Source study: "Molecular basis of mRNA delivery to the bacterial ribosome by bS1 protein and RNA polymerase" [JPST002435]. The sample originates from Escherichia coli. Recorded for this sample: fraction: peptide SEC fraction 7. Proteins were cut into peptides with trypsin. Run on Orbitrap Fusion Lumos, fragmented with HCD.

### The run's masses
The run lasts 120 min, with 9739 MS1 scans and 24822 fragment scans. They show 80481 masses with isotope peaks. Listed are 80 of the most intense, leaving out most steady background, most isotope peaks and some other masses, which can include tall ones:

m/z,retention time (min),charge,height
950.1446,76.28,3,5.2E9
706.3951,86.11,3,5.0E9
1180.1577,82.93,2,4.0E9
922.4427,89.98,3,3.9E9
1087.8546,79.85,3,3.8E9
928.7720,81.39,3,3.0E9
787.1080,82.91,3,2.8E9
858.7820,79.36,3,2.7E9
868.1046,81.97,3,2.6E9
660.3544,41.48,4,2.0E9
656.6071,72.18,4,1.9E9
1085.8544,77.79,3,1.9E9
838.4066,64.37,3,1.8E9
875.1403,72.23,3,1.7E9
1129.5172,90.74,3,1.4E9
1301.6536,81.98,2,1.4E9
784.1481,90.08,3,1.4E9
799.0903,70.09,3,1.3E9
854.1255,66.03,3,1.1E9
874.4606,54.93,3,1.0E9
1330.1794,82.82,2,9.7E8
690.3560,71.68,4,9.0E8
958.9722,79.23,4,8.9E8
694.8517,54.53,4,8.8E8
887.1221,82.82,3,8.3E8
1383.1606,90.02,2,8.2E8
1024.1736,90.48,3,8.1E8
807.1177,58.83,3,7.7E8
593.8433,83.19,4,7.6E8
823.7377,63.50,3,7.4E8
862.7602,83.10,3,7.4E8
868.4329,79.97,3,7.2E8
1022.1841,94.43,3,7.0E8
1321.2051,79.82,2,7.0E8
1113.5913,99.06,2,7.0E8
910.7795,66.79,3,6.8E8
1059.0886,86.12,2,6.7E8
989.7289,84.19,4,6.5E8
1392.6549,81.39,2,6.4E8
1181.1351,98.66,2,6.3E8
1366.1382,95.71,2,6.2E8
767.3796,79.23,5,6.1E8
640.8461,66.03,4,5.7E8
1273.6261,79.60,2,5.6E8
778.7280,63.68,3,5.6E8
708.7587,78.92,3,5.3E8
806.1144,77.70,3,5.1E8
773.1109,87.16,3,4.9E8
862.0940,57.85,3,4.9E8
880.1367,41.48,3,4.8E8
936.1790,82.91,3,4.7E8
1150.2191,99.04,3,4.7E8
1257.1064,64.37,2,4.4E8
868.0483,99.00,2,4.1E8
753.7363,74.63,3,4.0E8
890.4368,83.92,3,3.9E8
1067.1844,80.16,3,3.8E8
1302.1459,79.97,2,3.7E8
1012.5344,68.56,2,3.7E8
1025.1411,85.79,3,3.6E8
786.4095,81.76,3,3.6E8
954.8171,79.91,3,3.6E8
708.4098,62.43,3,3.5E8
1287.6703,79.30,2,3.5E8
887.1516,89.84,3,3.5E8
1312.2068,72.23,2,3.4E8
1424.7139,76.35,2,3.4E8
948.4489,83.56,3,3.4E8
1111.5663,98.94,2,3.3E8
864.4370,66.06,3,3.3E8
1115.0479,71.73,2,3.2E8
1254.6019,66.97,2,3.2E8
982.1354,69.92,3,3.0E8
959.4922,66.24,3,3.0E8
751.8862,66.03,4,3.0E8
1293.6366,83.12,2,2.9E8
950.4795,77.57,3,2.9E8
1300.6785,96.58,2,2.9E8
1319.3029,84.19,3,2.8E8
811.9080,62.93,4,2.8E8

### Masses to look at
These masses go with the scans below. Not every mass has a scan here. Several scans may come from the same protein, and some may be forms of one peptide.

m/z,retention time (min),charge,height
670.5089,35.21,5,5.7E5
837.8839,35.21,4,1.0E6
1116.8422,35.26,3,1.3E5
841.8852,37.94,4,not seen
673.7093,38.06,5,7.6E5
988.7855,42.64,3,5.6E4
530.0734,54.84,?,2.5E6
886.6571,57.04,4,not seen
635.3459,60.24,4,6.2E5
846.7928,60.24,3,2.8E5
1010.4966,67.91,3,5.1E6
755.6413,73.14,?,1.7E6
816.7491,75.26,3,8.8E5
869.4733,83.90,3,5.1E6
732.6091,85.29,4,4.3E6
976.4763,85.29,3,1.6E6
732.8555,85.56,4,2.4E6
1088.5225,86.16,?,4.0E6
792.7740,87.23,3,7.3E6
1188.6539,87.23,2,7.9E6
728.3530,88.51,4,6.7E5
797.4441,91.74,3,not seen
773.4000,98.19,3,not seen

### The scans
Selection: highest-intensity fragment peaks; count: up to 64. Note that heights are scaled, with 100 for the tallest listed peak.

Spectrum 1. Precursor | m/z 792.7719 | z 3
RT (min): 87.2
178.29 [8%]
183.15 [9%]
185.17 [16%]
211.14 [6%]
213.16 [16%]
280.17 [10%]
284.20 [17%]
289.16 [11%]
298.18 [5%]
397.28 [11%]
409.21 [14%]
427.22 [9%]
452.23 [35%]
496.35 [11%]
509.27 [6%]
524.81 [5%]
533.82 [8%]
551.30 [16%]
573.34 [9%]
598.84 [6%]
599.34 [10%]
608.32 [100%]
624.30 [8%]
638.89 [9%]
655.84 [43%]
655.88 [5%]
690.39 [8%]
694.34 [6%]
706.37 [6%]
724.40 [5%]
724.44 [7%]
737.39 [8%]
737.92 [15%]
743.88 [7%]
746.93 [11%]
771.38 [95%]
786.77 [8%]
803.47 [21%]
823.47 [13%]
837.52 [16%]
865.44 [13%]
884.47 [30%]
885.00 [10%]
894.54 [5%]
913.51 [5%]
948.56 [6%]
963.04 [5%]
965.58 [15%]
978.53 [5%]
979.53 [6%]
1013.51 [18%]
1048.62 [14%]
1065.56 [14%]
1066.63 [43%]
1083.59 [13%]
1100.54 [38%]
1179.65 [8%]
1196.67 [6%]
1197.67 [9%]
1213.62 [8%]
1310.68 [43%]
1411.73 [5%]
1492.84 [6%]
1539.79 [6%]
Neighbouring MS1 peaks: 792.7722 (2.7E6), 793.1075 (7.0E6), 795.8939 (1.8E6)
Suggested sequence: VIALVNNLGATPLSELYGVYNR, probability 99%
Fragment ions: int(PL-CO) (183.15) | a2 (185.17) | int(PL) (211.14) | b2 (213.16) | int(PLS-H2O) (280.17) | b3 (284.20) | y2 (289.16) | int(PLS) (298.18) | b4 (397.28) | int(PLSE) (427.22) | y3 (452.23) | b5 (496.35) | y4 (551.30) | y5 (608.32) | y11 2+ (655.84) | y12 2+ (706.37) | b7 (724.44) | y6 (771.38) | parent-H2O 3+ (786.77) | b8 (837.52) | y7 (884.47) | b9 (894.54) | b10-NH3 (948.56) | b10 (965.58) | y8 (1013.51) | b11-H2O (1048.62) | b11 (1066.63) | y9 (1100.54) | y10 (1213.62) | y11 (1310.68) | y12 (1411.73) | b15 (1492.84) | y14 (1539.79)

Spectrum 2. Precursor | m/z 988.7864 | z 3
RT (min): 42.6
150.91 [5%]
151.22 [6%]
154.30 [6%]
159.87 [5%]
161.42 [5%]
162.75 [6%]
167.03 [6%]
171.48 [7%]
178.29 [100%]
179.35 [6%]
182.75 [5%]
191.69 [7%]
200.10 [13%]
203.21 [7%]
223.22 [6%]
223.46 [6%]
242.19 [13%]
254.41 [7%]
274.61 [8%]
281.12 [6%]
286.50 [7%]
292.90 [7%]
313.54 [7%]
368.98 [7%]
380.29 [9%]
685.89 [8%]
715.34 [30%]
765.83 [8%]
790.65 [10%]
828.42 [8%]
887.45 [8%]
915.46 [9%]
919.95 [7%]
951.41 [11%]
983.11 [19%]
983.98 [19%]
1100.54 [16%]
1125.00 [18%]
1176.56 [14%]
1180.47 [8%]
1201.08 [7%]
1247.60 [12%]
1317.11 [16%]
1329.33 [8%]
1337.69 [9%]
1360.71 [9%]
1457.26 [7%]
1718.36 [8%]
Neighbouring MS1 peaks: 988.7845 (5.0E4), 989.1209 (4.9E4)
Suggested sequence: GAAM(+15.99)GC(+57.02)SNPHPHGQIWANSFLPNEAER, probability 90%
Fragment ions: b3 (200.10) | y6 (715.34) | y7 (828.42) | parent-NH3 3+ (983.11) | y19 2+ (1100.54) | y10 (1176.56) | y21 2+ (1201.08) | y11 (1247.60)

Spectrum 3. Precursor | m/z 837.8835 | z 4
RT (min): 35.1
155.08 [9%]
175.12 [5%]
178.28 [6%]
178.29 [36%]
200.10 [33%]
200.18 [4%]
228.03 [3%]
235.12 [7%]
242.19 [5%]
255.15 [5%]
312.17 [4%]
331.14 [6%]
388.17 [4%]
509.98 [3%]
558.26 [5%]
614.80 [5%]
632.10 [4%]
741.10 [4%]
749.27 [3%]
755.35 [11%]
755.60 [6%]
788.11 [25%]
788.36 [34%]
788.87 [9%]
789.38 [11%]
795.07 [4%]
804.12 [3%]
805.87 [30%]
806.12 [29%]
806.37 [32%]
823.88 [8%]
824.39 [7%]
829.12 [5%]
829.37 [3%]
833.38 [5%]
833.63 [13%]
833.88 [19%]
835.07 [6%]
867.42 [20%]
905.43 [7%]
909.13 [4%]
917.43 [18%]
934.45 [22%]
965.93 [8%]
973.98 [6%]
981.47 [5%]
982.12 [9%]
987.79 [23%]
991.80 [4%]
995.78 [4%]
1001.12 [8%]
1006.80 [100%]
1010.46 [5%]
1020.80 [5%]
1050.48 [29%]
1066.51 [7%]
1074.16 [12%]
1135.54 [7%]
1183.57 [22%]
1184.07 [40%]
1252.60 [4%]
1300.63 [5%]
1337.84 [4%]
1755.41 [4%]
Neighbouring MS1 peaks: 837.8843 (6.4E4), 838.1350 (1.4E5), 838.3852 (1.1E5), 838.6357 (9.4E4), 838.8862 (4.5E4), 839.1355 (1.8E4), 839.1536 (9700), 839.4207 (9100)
Suggested sequence: GAAMGC(+57.02)SNPHPHGQIWANSFLPNEAEREDR, probability 99%
Fragment ions: y1 (175.12) | b3 (200.10) | int(PH) (235.12) | b4 (331.14) | b5 (388.17) | y9 2+ (558.26) | y10 2+ (614.80) | b8 (749.27) | y27 4+ (788.11) | y27 4+ isotope (788.36) | y13 2+ (788.87) | y20 3+ (789.38) | y28 4+ (805.87) | y28 4+ isotope (806.12) | y28 4+ 2nd isotope (806.37) | y14 2+ (824.39) | parent-H2O 4+ (833.38) | parent-NH3 4+ (833.63) | parent-NH3 4+ isotope (833.88) | y21 3+ (835.07) | y22 3+ (867.42) | y23 3+ (905.43) | y15 2+ (917.43) | y24 3+ (934.45) | y16 2+ (973.98) | y25 3+ (987.79) | y26 3+ (1006.80) | y27 3+ (1050.48) | y18 2+ (1066.51) | y28 3+ (1074.16) | y20 2+ (1183.57) | y20 2+ isotope (1184.07) | y22 2+ (1300.63)

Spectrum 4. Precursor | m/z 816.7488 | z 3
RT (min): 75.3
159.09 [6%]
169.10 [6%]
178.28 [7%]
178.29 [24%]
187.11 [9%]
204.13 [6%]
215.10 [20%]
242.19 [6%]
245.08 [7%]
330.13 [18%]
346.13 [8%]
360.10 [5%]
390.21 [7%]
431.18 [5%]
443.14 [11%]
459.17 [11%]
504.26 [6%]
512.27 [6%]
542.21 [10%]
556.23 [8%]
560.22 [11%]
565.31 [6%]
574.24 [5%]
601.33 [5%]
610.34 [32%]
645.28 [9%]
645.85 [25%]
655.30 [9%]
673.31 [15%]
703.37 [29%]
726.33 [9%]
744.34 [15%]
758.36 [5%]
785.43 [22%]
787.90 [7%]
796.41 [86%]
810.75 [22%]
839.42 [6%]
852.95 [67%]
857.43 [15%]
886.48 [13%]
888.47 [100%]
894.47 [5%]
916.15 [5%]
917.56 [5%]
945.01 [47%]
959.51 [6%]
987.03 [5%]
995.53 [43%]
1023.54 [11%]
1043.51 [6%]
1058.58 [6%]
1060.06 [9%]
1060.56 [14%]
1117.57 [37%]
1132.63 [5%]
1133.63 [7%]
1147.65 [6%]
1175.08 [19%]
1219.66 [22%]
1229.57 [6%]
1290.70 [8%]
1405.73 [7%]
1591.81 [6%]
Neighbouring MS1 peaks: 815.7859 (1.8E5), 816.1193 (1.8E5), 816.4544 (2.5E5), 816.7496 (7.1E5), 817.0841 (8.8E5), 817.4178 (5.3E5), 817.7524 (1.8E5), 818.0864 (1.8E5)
Suggested sequence: VDDETLALWDAPVHTPALNWGK, probability 99%
Fragment ions: immonium W (159.09) | int(AP) (169.10) | a2 (187.11) | y2 (204.13) | b2 (215.10) | int(DE) (245.08) | b3 (330.13) | int(DET) (346.13) | int(DDE) (360.10) | y3 (390.21) | a4 (431.18) | b4 (459.17) | y4 (504.26) | y9 2+ (512.27) | b5-H2O (542.21) | b5 (560.22) | y11-H2O 2+ (601.33) | y11 2+ (610.34) | y12 2+ (645.85) | b6-H2O (655.30) | b6 (673.31) | y13 2+ (703.37) | b7-H2O (726.33) | b7 (744.34) | y7 (785.43) | y14-NH3 2+ (787.90) | y14 2+ (796.41) | parent-H2O 3+ (810.75) | b8-H2O (839.42) | y15 2+ (852.95) | b8 (857.43) | y8 (886.48) | y16 2+ (888.47) | y17 2+ (945.01) | y18-NH3 2+ (987.03) | y18 2+ (995.53) | y9 (1023.54) | b9 (1043.51) | y19 2+ (1060.06) | y19 2+ isotope (1060.56) | y20 2+ (1117.57) | y21 2+ (1175.08) | y11 (1219.66) | b11 (1229.57) | y12 (1290.70) | y13 (1405.73) | y14 (1591.81)

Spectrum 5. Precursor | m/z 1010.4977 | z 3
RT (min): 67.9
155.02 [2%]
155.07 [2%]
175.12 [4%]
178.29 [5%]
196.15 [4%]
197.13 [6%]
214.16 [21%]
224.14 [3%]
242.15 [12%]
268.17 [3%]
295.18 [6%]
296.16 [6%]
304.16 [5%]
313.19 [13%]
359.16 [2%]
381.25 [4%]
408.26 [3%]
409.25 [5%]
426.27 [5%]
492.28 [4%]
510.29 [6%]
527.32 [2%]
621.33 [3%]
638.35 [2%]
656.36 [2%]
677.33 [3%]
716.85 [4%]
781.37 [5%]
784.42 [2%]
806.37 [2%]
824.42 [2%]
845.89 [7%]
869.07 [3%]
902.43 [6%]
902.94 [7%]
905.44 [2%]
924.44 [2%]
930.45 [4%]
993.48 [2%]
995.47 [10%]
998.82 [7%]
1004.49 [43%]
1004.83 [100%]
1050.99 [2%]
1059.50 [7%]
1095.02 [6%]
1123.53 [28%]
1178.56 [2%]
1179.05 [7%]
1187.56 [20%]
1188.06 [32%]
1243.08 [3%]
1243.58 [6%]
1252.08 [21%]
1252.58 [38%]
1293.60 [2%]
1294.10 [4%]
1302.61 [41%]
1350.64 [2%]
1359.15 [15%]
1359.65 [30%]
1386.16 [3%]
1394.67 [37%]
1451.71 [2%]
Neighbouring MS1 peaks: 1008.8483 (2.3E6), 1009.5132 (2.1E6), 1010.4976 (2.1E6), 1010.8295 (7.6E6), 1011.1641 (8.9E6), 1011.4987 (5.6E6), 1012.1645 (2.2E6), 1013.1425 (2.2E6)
Suggested sequence: QIALTEQGAQWLEENREQVEMIEER, probability 99%
Fragment ions: y1 (175.12) | a2 (214.16) | b2-H2O (224.14) | b2 (242.15) | b3-H2O (295.18) | b3-NH3 (296.16) | y2 (304.16) | b3 (313.19) | int(TEQ) (359.16) | b4-H2O (408.26) | b4-NH3 (409.25) | b4 (426.27) | b5-NH3 (510.29) | b5 (527.32) | b6-H2O (638.35) | b6 (656.36) | y5 (677.33) | y11 2+ (716.85) | y12 2+ (781.37) | b7 (784.42) | y6 (806.37) | b8-NH3 (824.42) | y13 2+ (845.89) | y14 2+ (902.43) | y14 2+ isotope (902.94) | y7 (905.44) | y15 2+ (995.47) | parent-H2O 3+ (1004.49) | parent-NH3 3+ (1004.83) | y16-NH3 2+ (1050.99) | y16 2+ (1059.50) | y17 2+ (1095.02) | y18 2+ (1123.53) | y19-H2O 2+ (1178.56) | y19-NH3 2+ (1179.05) | y19 2+ (1187.56) | y19 2+ isotope (1188.06) | y20-H2O 2+ (1243.08) | y20-NH3 2+ (1243.58) | y20 2+ (1252.08) | y20 2+ isotope (1252.58) | y21-H2O 2+ (1293.60) | y21-NH3 2+ (1294.10) | y21 2+ (1302.61) | y22-NH3 2+ (1350.64) | y22 2+ (1359.15) | y22 2+ isotope (1359.65) | y23-NH3 2+ (1386.16) | y23 2+ (1394.67) | b13-NH3 (1451.71)

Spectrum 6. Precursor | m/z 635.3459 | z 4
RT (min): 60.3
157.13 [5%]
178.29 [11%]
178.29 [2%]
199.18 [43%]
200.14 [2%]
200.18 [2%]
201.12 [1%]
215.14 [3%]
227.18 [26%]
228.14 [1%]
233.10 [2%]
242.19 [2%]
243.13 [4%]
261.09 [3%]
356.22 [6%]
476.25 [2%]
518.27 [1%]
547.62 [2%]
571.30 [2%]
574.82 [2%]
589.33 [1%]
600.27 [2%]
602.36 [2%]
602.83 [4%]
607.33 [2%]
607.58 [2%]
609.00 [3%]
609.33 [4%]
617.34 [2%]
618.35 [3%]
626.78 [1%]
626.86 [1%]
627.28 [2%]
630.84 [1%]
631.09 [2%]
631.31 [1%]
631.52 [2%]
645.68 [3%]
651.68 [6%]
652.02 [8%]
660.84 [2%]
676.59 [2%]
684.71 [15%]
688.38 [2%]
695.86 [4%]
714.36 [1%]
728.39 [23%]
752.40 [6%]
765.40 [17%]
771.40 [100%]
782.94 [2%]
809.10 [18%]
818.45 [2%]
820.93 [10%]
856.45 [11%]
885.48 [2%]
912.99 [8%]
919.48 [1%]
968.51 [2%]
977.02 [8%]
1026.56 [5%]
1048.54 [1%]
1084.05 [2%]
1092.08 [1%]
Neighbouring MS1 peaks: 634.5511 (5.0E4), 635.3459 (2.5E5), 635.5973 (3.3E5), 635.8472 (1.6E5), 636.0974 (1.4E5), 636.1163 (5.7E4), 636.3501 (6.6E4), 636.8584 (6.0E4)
Suggested sequence: LLEMVQLAHLADRYPAQLSGGQK, probability 99%
Fragment ions: a2 (199.18) | int(VQ-CO) (200.14) | int(LS) (201.12) | int(LE-CO) (215.14) | b2 (227.18) | int(VQ) (228.14) | int(EM-CO) (233.10) | int(LE) (243.13) | int(EM) (261.09) | b3 (356.22) | y5 (476.25) | y15 3+ (547.62) | y16 3+ (571.30) | y6 (589.33) | y11 2+ (602.83) | y17 3+ (609.00) | y17 3+ isotope (609.33) | parent-H2O 4+ (630.84) | parent-NH3 4+ (631.09) | y18 3+ (651.68) | y18 3+ isotope (652.02) | y19 3+ (684.71) | b18 3+ (688.38) | y13 2+ (695.86) | y20 3+ (728.39) | y14 2+ (752.40) | y21 3+ (771.40) | y22 3+ (809.10) | y15 2+ (820.93) | y16 2+ (856.45) | y9 (885.48) | y17 2+ (912.99) | y18-NH3 2+ (968.51) | y18 2+ (977.02) | y19 2+ (1026.56) | y10 (1048.54) | y20 2+ (1092.08)

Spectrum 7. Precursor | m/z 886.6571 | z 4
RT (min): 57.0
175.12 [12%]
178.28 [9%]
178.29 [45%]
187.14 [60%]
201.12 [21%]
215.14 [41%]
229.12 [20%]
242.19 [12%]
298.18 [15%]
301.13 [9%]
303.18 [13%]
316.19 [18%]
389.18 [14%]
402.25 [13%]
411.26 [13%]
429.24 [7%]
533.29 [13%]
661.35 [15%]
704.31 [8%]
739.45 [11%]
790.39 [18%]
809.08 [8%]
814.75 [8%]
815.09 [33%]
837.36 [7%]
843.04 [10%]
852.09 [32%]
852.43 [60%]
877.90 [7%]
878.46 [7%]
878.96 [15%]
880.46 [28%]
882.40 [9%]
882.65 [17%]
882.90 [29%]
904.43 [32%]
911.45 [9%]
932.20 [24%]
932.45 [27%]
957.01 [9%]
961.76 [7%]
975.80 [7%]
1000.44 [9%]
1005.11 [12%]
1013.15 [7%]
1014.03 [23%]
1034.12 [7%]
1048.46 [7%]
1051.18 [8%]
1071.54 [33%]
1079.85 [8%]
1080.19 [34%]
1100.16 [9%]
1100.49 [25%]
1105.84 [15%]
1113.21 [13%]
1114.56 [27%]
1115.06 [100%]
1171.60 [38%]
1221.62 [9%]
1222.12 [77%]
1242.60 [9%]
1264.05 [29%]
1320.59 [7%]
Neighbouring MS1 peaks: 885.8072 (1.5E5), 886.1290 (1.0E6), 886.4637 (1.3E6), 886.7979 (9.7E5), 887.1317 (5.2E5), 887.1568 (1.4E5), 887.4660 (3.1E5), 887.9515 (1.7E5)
Suggested sequence: VESLVPAHC(+57.02)EGGSIDHFFENGDELNEQMVQR, probability 90%
Fragment ions: y1 (175.12) | a2 (201.12) | b2 (229.12) | y2 (303.18) | y3 (402.25) | b4 (429.24) | y4 (533.29) | y5 (661.35) | y6 (790.39) | b23 3+ (843.04) | parent-NH3 4+ (882.40) | parent-NH3 4+ isotope (882.65) | parent-NH3 4+ 2nd isotope (882.90) | y7 (904.43) | b26 3+ (961.76) | y29 3+ (1105.84) | b23 2+ (1264.05) | b24 2+ (1320.59)

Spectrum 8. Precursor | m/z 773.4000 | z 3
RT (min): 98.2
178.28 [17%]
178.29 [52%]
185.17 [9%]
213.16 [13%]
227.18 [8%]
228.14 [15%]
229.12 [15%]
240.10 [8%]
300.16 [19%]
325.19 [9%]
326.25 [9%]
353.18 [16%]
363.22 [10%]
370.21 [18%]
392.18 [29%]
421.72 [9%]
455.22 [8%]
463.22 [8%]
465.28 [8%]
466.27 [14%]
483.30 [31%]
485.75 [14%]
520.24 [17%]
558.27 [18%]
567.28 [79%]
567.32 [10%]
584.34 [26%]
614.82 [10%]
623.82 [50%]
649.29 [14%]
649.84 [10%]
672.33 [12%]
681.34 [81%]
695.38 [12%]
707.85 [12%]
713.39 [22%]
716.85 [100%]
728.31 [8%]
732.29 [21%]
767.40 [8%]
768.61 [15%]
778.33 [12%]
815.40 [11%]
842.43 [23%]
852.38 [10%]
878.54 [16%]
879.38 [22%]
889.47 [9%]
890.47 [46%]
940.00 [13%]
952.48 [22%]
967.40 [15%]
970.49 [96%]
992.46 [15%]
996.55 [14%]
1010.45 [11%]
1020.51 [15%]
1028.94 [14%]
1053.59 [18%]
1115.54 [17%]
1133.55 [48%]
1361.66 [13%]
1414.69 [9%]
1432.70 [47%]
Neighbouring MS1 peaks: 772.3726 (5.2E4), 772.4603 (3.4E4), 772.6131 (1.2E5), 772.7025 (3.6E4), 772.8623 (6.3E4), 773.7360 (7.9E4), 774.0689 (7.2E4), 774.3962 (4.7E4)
Suggested sequence: NLIGAYC(+57.02)TSLDMTGFSITLLK, probability 60%
Fragment ions: b2 (228.14) | y13 2+ (713.39) | parent-H2O 3+ (767.40) | y8 (878.54) | y17-NH3 2+ (952.48)

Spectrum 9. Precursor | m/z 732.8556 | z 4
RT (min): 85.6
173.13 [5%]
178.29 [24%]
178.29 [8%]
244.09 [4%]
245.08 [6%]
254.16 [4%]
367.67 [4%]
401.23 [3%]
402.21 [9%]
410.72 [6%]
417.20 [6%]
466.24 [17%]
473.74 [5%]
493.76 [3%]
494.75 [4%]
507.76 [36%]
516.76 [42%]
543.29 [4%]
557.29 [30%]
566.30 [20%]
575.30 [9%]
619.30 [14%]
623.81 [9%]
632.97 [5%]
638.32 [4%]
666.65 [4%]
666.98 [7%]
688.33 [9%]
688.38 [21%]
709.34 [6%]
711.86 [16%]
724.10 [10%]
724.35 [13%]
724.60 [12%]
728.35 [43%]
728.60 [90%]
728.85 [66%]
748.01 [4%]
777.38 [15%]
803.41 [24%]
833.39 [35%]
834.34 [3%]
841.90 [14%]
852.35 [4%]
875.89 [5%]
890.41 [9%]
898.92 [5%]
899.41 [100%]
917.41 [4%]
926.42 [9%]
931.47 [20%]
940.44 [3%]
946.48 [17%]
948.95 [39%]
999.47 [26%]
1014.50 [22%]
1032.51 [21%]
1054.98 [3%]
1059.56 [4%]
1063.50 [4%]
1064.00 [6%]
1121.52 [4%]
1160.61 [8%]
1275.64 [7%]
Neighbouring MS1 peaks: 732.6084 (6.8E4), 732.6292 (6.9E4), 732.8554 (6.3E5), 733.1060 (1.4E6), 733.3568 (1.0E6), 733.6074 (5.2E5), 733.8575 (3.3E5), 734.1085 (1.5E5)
Suggested sequence: RPFSSLDQTVDEMFDTLLVN(+0.98)GSYHR, probability 98%
Fragment ions: int(DQ) (244.09) | int(DE) (245.08) | b2 (254.16) | y6 2+ (367.67) | b3 (401.23) | b7 2+ (402.21) | y7 2+ (417.20) | b8 2+ (466.24) | y8 2+ (473.74) | b9-H2O 2+ (507.76) | b9 2+ (516.76) | b5-H2O (557.29) | b10 2+ (566.30) | b5 (575.30) | y5 (619.30) | b11 2+ (623.81) | y16 3+ (632.97) | y11 2+ (638.32) | y17 3+ (666.65) | y17 3+ isotope (666.98) | b12 2+ (688.33) | b6 (688.38) | y18 3+ (709.34) | y12 2+ (711.86) | parent-H2O 4+ (728.35) | parent-NH3 4+ (728.60) | parent-NH3 4+ isotope (728.85) | y13 2+ (777.38) | b7 (803.41) | y7 (833.39) | y14 2+ (841.90) | b15-H2O 2+ (875.89) | y15-H2O 2+ (890.41) | y15 2+ (899.41) | b16-H2O 2+ (926.42) | b8 (931.47) | y16-NH3 2+ (940.44) | y8 (946.48) | y16 2+ (948.95) | y17 2+ (999.47) | b9-H2O (1014.50) | b9 (1032.51) | y18-NH3 2+ (1054.98) | y9 (1059.56) | y18 2+ (1063.50) | y18 2+ isotope (1064.00) | y10 (1160.61) | y11 (1275.64)

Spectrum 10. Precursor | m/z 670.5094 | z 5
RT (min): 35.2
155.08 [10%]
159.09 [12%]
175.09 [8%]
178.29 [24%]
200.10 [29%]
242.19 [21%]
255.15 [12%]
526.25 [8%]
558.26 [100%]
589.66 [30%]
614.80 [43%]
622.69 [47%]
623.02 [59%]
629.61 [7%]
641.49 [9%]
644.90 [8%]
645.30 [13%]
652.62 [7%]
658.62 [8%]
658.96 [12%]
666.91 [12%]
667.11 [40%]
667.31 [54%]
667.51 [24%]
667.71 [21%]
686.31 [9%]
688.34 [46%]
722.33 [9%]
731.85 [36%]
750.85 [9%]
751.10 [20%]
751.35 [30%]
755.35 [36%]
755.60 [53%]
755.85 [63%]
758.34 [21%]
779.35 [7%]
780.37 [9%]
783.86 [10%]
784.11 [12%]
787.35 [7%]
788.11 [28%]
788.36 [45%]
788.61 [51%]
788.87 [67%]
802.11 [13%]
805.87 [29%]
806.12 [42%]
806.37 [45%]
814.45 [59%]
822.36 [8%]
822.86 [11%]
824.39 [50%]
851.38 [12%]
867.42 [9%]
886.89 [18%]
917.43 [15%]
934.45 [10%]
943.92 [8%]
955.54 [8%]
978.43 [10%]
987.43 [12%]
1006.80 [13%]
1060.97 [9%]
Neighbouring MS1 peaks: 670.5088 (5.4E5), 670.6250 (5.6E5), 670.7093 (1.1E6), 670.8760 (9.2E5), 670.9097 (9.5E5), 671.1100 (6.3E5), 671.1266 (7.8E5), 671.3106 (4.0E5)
Same neutral mass as scan 3, in a different charge state and at about the same time. Shared peaks include that scan's y9 2+, y10 2+, y13 2+, y14 2+, y15 2+, y22 3+, y24 3+ and y26 3+.
Suggested sequence: GAAMGC(+57.02)SNPHPHGQIWANSFLPNEAEREDR, probability 90%
Fragment ions: immonium W (159.09) | b3 (200.10) | y13 3+ (526.25) | y9 2+ (558.26) | y10 2+ (614.80) | b18 3+ (629.61) | y28 5+ (644.90) | b19 3+ (658.62) | b19 3+ isotope (658.96) | parent-H2O 5+ (666.91) | parent-NH3 5+ (667.11) | parent-NH3 5+ isotope (667.31) | parent-NH3 5+ 2nd isotope (667.51) | parent-NH3 5+ 3rd isotope (667.71) | y11 2+ (688.34) | y12 2+ (731.85) | b15 2+ (758.34) | y13-NH3 2+ (780.37) | y13 2+ (788.87) | y14 2+ (824.39) | b16 2+ (851.38) | y22 3+ (867.42) | b17 2+ (886.89) | y15 2+ (917.43) | y24 3+ (934.45) | b18 2+ (943.92) | b19-H2O 2+ (978.43) | b19 2+ (987.43) | y26 3+ (1006.80) | b20 2+ (1060.97)

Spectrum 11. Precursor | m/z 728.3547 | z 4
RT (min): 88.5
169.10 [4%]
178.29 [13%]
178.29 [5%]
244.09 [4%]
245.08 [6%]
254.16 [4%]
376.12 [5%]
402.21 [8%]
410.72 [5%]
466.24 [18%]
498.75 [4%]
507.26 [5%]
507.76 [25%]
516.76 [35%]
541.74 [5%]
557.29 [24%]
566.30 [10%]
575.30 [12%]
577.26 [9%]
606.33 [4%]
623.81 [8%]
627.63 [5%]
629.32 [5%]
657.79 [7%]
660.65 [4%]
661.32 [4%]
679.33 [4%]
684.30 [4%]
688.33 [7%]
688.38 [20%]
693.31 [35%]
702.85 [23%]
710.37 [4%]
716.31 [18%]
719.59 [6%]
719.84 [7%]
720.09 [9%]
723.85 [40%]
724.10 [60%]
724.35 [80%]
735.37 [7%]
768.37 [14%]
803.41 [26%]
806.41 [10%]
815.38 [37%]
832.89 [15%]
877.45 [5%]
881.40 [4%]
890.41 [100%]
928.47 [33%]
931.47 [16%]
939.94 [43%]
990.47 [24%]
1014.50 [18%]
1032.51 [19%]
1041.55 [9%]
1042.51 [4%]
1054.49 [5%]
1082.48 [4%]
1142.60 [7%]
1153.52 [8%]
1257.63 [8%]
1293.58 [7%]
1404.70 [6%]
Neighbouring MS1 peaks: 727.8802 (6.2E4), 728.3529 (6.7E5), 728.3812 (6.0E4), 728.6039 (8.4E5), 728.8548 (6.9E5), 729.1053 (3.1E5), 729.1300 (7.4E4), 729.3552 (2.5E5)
Against scan 9, the neutral mass is about 18.00 Da lighter. Recurring here: that scan's b7 2+, b8, b8 2+, b9, b9 2+, b10 2+, b11 2+ and b12 2+. Shifted by that mass: that scan's y7 to 815.38, y8 to 928.47, y9 to 1041.55, y10 to 1142.60, y11 to 1257.63.
Suggested sequence: RPFSSLDQTVDEMFDTLLVN(-17.03)GSYHR, probability 65%
Fragment ions: int(DQ) (244.09) | int(DE) (245.08) | b2 (254.16) | int(DEM) (376.12) | b7 2+ (402.21) | b8 2+ (466.24) | b9-H2O 2+ (507.76) | b9 2+ (516.76) | b5-H2O (557.29) | b10 2+ (566.30) | b5 (575.30) | b11 2+ (623.81) | y11 2+ (629.32) | y17 3+ (660.65) | b12-H2O 2+ (679.33) | b12 2+ (688.33) | b6 (688.38) | y12 2+ (702.85) | y6 (716.31) | parent-H2O 4+ (723.85) | parent-NH3 4+ (724.10) | parent-NH3 4+ isotope (724.35) | y13 2+ (768.37) | b7 (803.41) | y7 (815.38) | y14 2+ (832.89) | y15-H2O 2+ (881.40) | y15 2+ (890.41) | y8 (928.47) | b8 (931.47) | y16 2+ (939.94) | y17 2+ (990.47) | b9-H2O (1014.50) | b9 (1032.51) | y9 (1041.55) | y18 2+ (1054.49) | y10 (1142.60) | y11 (1257.63) | y12 (1404.70)

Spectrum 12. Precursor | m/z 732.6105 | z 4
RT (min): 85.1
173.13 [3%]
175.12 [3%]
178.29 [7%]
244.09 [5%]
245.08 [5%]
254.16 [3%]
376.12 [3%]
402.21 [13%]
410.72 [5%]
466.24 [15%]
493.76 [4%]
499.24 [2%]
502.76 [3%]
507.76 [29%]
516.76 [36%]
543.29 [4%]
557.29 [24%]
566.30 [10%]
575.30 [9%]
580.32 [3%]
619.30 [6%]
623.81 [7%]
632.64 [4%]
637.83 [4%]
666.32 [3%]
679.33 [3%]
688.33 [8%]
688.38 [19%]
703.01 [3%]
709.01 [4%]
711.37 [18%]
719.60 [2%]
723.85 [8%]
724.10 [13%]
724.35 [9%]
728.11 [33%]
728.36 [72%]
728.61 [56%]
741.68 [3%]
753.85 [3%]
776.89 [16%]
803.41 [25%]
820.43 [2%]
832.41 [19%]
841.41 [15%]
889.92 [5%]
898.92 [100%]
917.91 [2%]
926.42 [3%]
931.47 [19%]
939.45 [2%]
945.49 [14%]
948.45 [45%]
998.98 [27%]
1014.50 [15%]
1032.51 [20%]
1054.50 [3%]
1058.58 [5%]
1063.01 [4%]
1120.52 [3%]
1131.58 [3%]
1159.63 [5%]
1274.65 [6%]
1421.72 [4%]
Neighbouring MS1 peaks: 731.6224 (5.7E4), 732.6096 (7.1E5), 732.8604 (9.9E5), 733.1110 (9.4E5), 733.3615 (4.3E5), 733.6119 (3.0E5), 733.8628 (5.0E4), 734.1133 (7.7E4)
Against scan 9, this peptide measures about 0.98 Da lighter. The peaks in common include that scan's b8, b8 2+, b9, b9 2+, b10 2+, b11 2+, b12 2+ and y5. Moved by the same mass: scan 9's y7 to 832.41, y8 to 945.49, y9 to 1058.58, y10 to 1159.63, y11 to 1274.65.
Suggested sequence: RPFSSLDQTVDEMFDTLLVNGSYHR, probability 99%
Fragment ions: y1 (175.12) | int(DQ) (244.09) | int(DE) (245.08) | b2 (254.16) | int(DEM) (376.12) | b7 2+ (402.21) | b8 2+ (466.24) | b9-H2O 2+ (507.76) | b9 2+ (516.76) | b5-H2O (557.29) | b10 2+ (566.30) | b5 (575.30) | y10 2+ (580.32) | y5 (619.30) | b11 2+ (623.81) | y16 3+ (632.64) | y11 2+ (637.83) | y17 3+ (666.32) | b12-H2O 2+ (679.33) | b12 2+ (688.33) | b6 (688.38) | y18 3+ (709.01) | y12 2+ (711.37) | parent-H2O 4+ (728.11) | parent-NH3 4+ (728.36) | parent-NH3 4+ isotope (728.61) | b13 2+ (753.85) | y13 2+ (776.89) | b7 (803.41) | y7 (832.41) | y14 2+ (841.41) | y15-H2O 2+ (889.92) | y15 2+ (898.92) | b16-H2O 2+ (926.42) | b8 (931.47) | y16-H2O 2+ (939.45) | y8 (945.49) | y16 2+ (948.45) | y17 2+ (998.98) | b9-H2O (1014.50) | b9 (1032.51) | y18-NH3 2+ (1054.50) | y9 (1058.58) | y18 2+ (1063.01) | y19 2+ (1120.52) | b10 (1131.58) | y10 (1159.63) | y11 (1274.65) | y12 (1421.72)

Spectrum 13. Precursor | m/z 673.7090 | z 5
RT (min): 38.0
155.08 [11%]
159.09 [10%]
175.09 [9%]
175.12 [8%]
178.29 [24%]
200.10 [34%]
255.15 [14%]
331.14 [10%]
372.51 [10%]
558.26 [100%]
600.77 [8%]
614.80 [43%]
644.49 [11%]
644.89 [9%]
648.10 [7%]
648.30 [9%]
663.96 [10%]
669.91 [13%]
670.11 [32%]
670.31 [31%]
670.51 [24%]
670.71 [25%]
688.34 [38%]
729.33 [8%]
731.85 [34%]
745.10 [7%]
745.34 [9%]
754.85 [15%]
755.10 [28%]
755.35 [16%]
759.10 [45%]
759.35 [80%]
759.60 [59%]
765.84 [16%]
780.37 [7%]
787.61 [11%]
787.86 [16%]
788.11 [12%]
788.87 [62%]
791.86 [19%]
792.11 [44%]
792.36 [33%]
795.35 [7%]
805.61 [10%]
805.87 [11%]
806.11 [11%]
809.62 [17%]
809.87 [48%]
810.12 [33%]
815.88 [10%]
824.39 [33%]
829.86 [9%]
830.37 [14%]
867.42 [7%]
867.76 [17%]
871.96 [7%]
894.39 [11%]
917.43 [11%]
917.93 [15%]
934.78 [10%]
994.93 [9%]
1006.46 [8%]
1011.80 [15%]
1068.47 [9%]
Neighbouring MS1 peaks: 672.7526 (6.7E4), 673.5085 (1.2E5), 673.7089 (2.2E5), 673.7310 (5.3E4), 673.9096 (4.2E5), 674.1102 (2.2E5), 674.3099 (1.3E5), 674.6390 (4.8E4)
Compared with scan 10, this peptide measures about 16.00 Da heavier. The peaks in common include scan 10's y9 2+, y10 2+, y11 2+, y12 2+, y13 2+, y14 2+, y15 2+ and y22 3+. Moved by the same mass, divided by the ion's charge: that scan's b19 3+ to 663.96, y28 5+ to 648.10.
Suggested sequence: GAAM(+15.99)GC(+57.02)SNPHPHGQIWANSFLPNEAEREDR, probability 90%
Fragment ions: immonium W (159.09) | y1 (175.12) | b3 (200.10) | y9 3+ (372.51) | y9 2+ (558.26) | y10 2+ (614.80) | y28 5+ (648.10) | y28 5+ isotope (648.30) | b19 3+ (663.96) | parent-H2O 5+ (670.11) | parent-NH3 5+ (670.31) | parent-NH3 5+ isotope (670.51) | parent-NH3 5+ 2nd isotope (670.71) | y11 2+ (688.34) | y12 2+ (731.85) | y13-NH3 2+ (780.37) | y13 2+ (788.87) | y14-NH3 2+ (815.88) | y14 2+ (824.39) | y22 3+ (867.42) | y22 3+ isotope (867.76) | y15 2+ (917.43) | y15 2+ isotope (917.93)

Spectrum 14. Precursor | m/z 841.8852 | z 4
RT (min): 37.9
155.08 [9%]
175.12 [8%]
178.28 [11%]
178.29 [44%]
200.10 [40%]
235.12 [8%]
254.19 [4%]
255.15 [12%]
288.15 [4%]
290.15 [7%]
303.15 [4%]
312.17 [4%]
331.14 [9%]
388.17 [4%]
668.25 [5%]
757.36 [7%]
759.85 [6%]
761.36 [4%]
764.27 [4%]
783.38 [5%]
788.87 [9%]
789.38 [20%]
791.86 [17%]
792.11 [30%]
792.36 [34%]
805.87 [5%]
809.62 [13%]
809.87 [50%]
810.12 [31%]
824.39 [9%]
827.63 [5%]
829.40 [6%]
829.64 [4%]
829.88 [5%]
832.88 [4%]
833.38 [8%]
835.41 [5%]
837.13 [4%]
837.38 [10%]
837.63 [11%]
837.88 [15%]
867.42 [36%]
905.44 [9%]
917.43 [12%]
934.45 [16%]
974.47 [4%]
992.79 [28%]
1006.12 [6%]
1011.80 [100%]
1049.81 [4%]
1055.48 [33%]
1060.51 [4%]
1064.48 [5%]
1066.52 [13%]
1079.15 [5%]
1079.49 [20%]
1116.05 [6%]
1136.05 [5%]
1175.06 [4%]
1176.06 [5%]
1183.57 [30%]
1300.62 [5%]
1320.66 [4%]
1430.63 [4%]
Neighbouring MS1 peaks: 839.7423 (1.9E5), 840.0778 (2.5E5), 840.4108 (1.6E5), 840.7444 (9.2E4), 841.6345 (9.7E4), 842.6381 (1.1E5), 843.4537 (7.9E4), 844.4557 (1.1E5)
The same neutral mass as scan 13, at another charge and at about the same time. The peaks in common include scan 13's b3, y1, y13 2+, y14 2+, y15 2+ and y22 3+.
Suggested sequence: GAAM(+15.99)GC(+57.02)SNPHPHGQIWANSFLPNEAEREDR, probability 90%
Fragment ions: y1 (175.12) | b3 (200.10) | y4 2+ (288.15) | y2 (290.15) | y6-H2O (757.36) | y13 2+ (788.87) | y20 3+ (789.38) | y27 4+ (792.11) | y27 4+ isotope (792.36) | y28 4+ (809.87) | y28 4+ isotope (810.12) | y14 2+ (824.39) | y29 4+ (827.63) | parent-H2O 4+ (837.38) | parent-NH3 4+ (837.63) | parent-NH3 4+ isotope (837.88) | y22 3+ (867.42) | y23 3+ (905.44) | y15 2+ (917.43) | y24 3+ (934.45) | y18 2+ (1066.52) | y28 3+ (1079.49) | y20-NH3 2+ (1175.06) | y20 2+ (1183.57) | y22 2+ (1300.62)

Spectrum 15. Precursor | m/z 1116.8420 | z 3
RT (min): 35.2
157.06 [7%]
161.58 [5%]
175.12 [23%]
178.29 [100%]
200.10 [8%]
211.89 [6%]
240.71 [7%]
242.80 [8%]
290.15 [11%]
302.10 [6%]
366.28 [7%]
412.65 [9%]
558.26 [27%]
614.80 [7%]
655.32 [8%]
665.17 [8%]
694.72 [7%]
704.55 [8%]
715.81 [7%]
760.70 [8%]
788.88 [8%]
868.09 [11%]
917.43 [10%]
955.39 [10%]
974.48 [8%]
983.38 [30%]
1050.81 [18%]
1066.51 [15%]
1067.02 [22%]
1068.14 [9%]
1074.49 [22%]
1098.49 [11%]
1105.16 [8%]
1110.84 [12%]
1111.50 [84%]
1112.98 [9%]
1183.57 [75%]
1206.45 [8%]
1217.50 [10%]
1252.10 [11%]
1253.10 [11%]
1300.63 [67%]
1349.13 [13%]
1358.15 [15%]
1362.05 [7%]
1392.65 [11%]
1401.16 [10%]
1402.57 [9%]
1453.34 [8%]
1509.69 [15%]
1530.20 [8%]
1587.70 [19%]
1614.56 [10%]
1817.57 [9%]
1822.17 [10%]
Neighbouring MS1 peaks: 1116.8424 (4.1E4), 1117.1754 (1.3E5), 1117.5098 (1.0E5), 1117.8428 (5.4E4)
Same neutral mass as scan 3, in a different charge state and at about the same time. Recurring here: scan 3's y1, y9 2+, y10 2+, y13 2+, y15 2+, y18 2+, y20 2+ and y22 2+.
Suggested sequence: GAAMGC(+57.02)SNPHPHGQIWANSFLPNEAEREDR, probability 90%
Fragment ions: y1 (175.12) | b3 (200.10) | y2 (290.15) | y9 2+ (558.26) | y10 2+ (614.80) | y13 2+ (788.88) | y15 2+ (917.43) | a10 (955.39) | b10 (983.38) | y18 2+ (1066.51) | y18 2+ isotope (1067.02) | y9-NH3 (1098.49) | parent-H2O 3+ (1110.84) | y20 2+ (1183.57) | b12 (1217.50) | y21 2+ (1252.10) | y22 2+ (1300.63) | y23-NH3 2+ (1349.13) | y24-NH3 2+ (1392.65) | y24 2+ (1401.16) | b14 (1402.57) | y26 2+ (1509.69) | b28 2+ (1530.20) | b29 2+ (1587.70)

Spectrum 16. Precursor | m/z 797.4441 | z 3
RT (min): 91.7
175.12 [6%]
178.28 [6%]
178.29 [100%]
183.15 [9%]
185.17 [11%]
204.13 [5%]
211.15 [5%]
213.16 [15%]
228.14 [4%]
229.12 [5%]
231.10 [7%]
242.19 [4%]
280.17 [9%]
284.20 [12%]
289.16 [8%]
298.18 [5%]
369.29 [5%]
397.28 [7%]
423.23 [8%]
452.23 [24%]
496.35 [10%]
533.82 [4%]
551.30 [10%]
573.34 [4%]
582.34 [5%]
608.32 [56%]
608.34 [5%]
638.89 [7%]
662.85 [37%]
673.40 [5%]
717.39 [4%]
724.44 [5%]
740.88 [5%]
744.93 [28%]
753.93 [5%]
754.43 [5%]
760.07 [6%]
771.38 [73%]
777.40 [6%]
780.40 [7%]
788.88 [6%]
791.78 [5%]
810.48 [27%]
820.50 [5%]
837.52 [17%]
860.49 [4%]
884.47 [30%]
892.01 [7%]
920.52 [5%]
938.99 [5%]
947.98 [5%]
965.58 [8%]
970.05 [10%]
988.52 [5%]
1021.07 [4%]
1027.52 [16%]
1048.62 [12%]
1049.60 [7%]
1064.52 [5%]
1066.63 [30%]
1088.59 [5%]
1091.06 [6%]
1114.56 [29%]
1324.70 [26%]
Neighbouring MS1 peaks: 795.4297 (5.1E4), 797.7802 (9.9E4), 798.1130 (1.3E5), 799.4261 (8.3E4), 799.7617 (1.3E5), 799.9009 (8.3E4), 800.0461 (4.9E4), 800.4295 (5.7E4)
Relative to scan 1, this peptide measures about 14.02 Da heavier. Shared peaks include that scan's b10, b11, y2, y3, y4, y5, y6 and y7. Moved by the same mass, divided by the ion's charge: that scan's y8 to 1027.52, y9 to 1114.56, y11 to 1324.70, y11 2+ to 662.85.
Suggested sequence: VIALVNNLGATPLSE(+14.02)LYGVYNR, probability 90%
Fragment ions: y1 (175.12) | int(PL-CO) (183.15) | a2 (185.17) | int(PL) (211.15) | b2 (213.16) | int(NL) (228.14) | int(SE(+14.02)) (231.10) | int(PLS-H2O) (280.17) | b3 (284.20) | y2 (289.16) | int(PLS) (298.18) | a4 (369.29) | b4 (397.28) | y3 (452.23) | b5 (496.35) | y4 (551.30) | y5 (608.32) | y11 2+ (662.85) | int(PLSE(+14.02)LY) (717.39) | b7 (724.44) | y6 (771.38) | y14 2+ (777.40) | b8-NH3 (820.50) | b8 (837.52) | y7 (884.47) | y17-H2O 2+ (938.99) | y17 2+ (947.98) | b10 (965.58) | y18-H2O 2+ (988.52) | y8 (1027.52) | b11-H2O (1048.62) | b11-NH3 (1049.60) | b11 (1066.63) | y9 (1114.56) | y11 (1324.70)

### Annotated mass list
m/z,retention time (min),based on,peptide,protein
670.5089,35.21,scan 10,GAAMGC(+57.02)SNPHPHGQIWANSFLPNEAEREDR,galT
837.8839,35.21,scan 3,GAAMGC(+57.02)SNPHPHGQIWANSFLPNEAEREDR,galT
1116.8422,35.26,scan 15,GAAMGC(+57.02)SNPHPHGQIWANSFLPNEAEREDR,galT
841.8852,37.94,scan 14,GAAM(+15.99)GC(+57.02)SNPHPHGQIWANSFLPNEAEREDR,galT
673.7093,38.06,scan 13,GAAM(+15.99)GC(+57.02)SNPHPHGQIWANSFLPNEAEREDR,galT
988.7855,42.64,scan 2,GAAM(+15.99)GC(+57.02)SNPHPHGQIWANSFLPNEAER,galT
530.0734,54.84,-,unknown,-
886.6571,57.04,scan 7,VESLVPAHC(+57.02)EGGSIDHFFENGDELNEQMVQR,metL
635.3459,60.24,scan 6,LLEMVQLAHLADRYPAQLSGGQK,cysA
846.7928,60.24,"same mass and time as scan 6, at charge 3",LLEMVQLAHLADRYPAQLSGGQK,cysA
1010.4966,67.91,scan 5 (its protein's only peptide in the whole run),QIALTEQGAQWLEENREQVEMIEER,yqjI (rests on one peptide)
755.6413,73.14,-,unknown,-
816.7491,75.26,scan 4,VDDETLALWDAPVHTPALNWGK,dhaK
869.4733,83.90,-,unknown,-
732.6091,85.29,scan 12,RPFSSLDQTVDEMFDTLLVNGSYHR,dhaK
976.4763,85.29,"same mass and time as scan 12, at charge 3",RPFSSLDQTVDEMFDTLLVNGSYHR,dhaK
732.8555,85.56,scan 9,RPFSSLDQTVDEMFDTLLVN(+0.98)GSYHR,dhaK
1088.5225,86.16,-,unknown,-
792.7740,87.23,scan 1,VIALVNNLGATPLSELYGVYNR,dhaK
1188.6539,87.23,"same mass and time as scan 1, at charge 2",VIALVNNLGATPLSELYGVYNR,dhaK
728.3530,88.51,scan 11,RPFSSLDQTVDEMFDTLLVN(-17.03)GSYHR (uncertain),"dhaK, if the peptide is right"
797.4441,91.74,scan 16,VIALVNNLGATPLSE(+14.02)LYGVYNR,dhaK
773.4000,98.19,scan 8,NLIGAYC(+57.02)TSLDMTGFSITLLK (uncertain),"dhaK, if the peptide is right"

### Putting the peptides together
- Scans 1, 4, 9, 12 and 16: 3 peptides of PEP-dependent dihydroxyacetone kinase, dihydroxyacetone-binding subunit DhaK (dhaK, P76015). These scans cover residues 226-250, 278-299 and 335-356 of its 356 residues. Scans 8 and 11 may belong here too.
- Scans 2, 3, 10, 13, 14 and 15: 2 peptides of Galactose-1-phosphate uridylyltransferase (galT, P09148). These scans cover residues 155-184 of its 348 residues.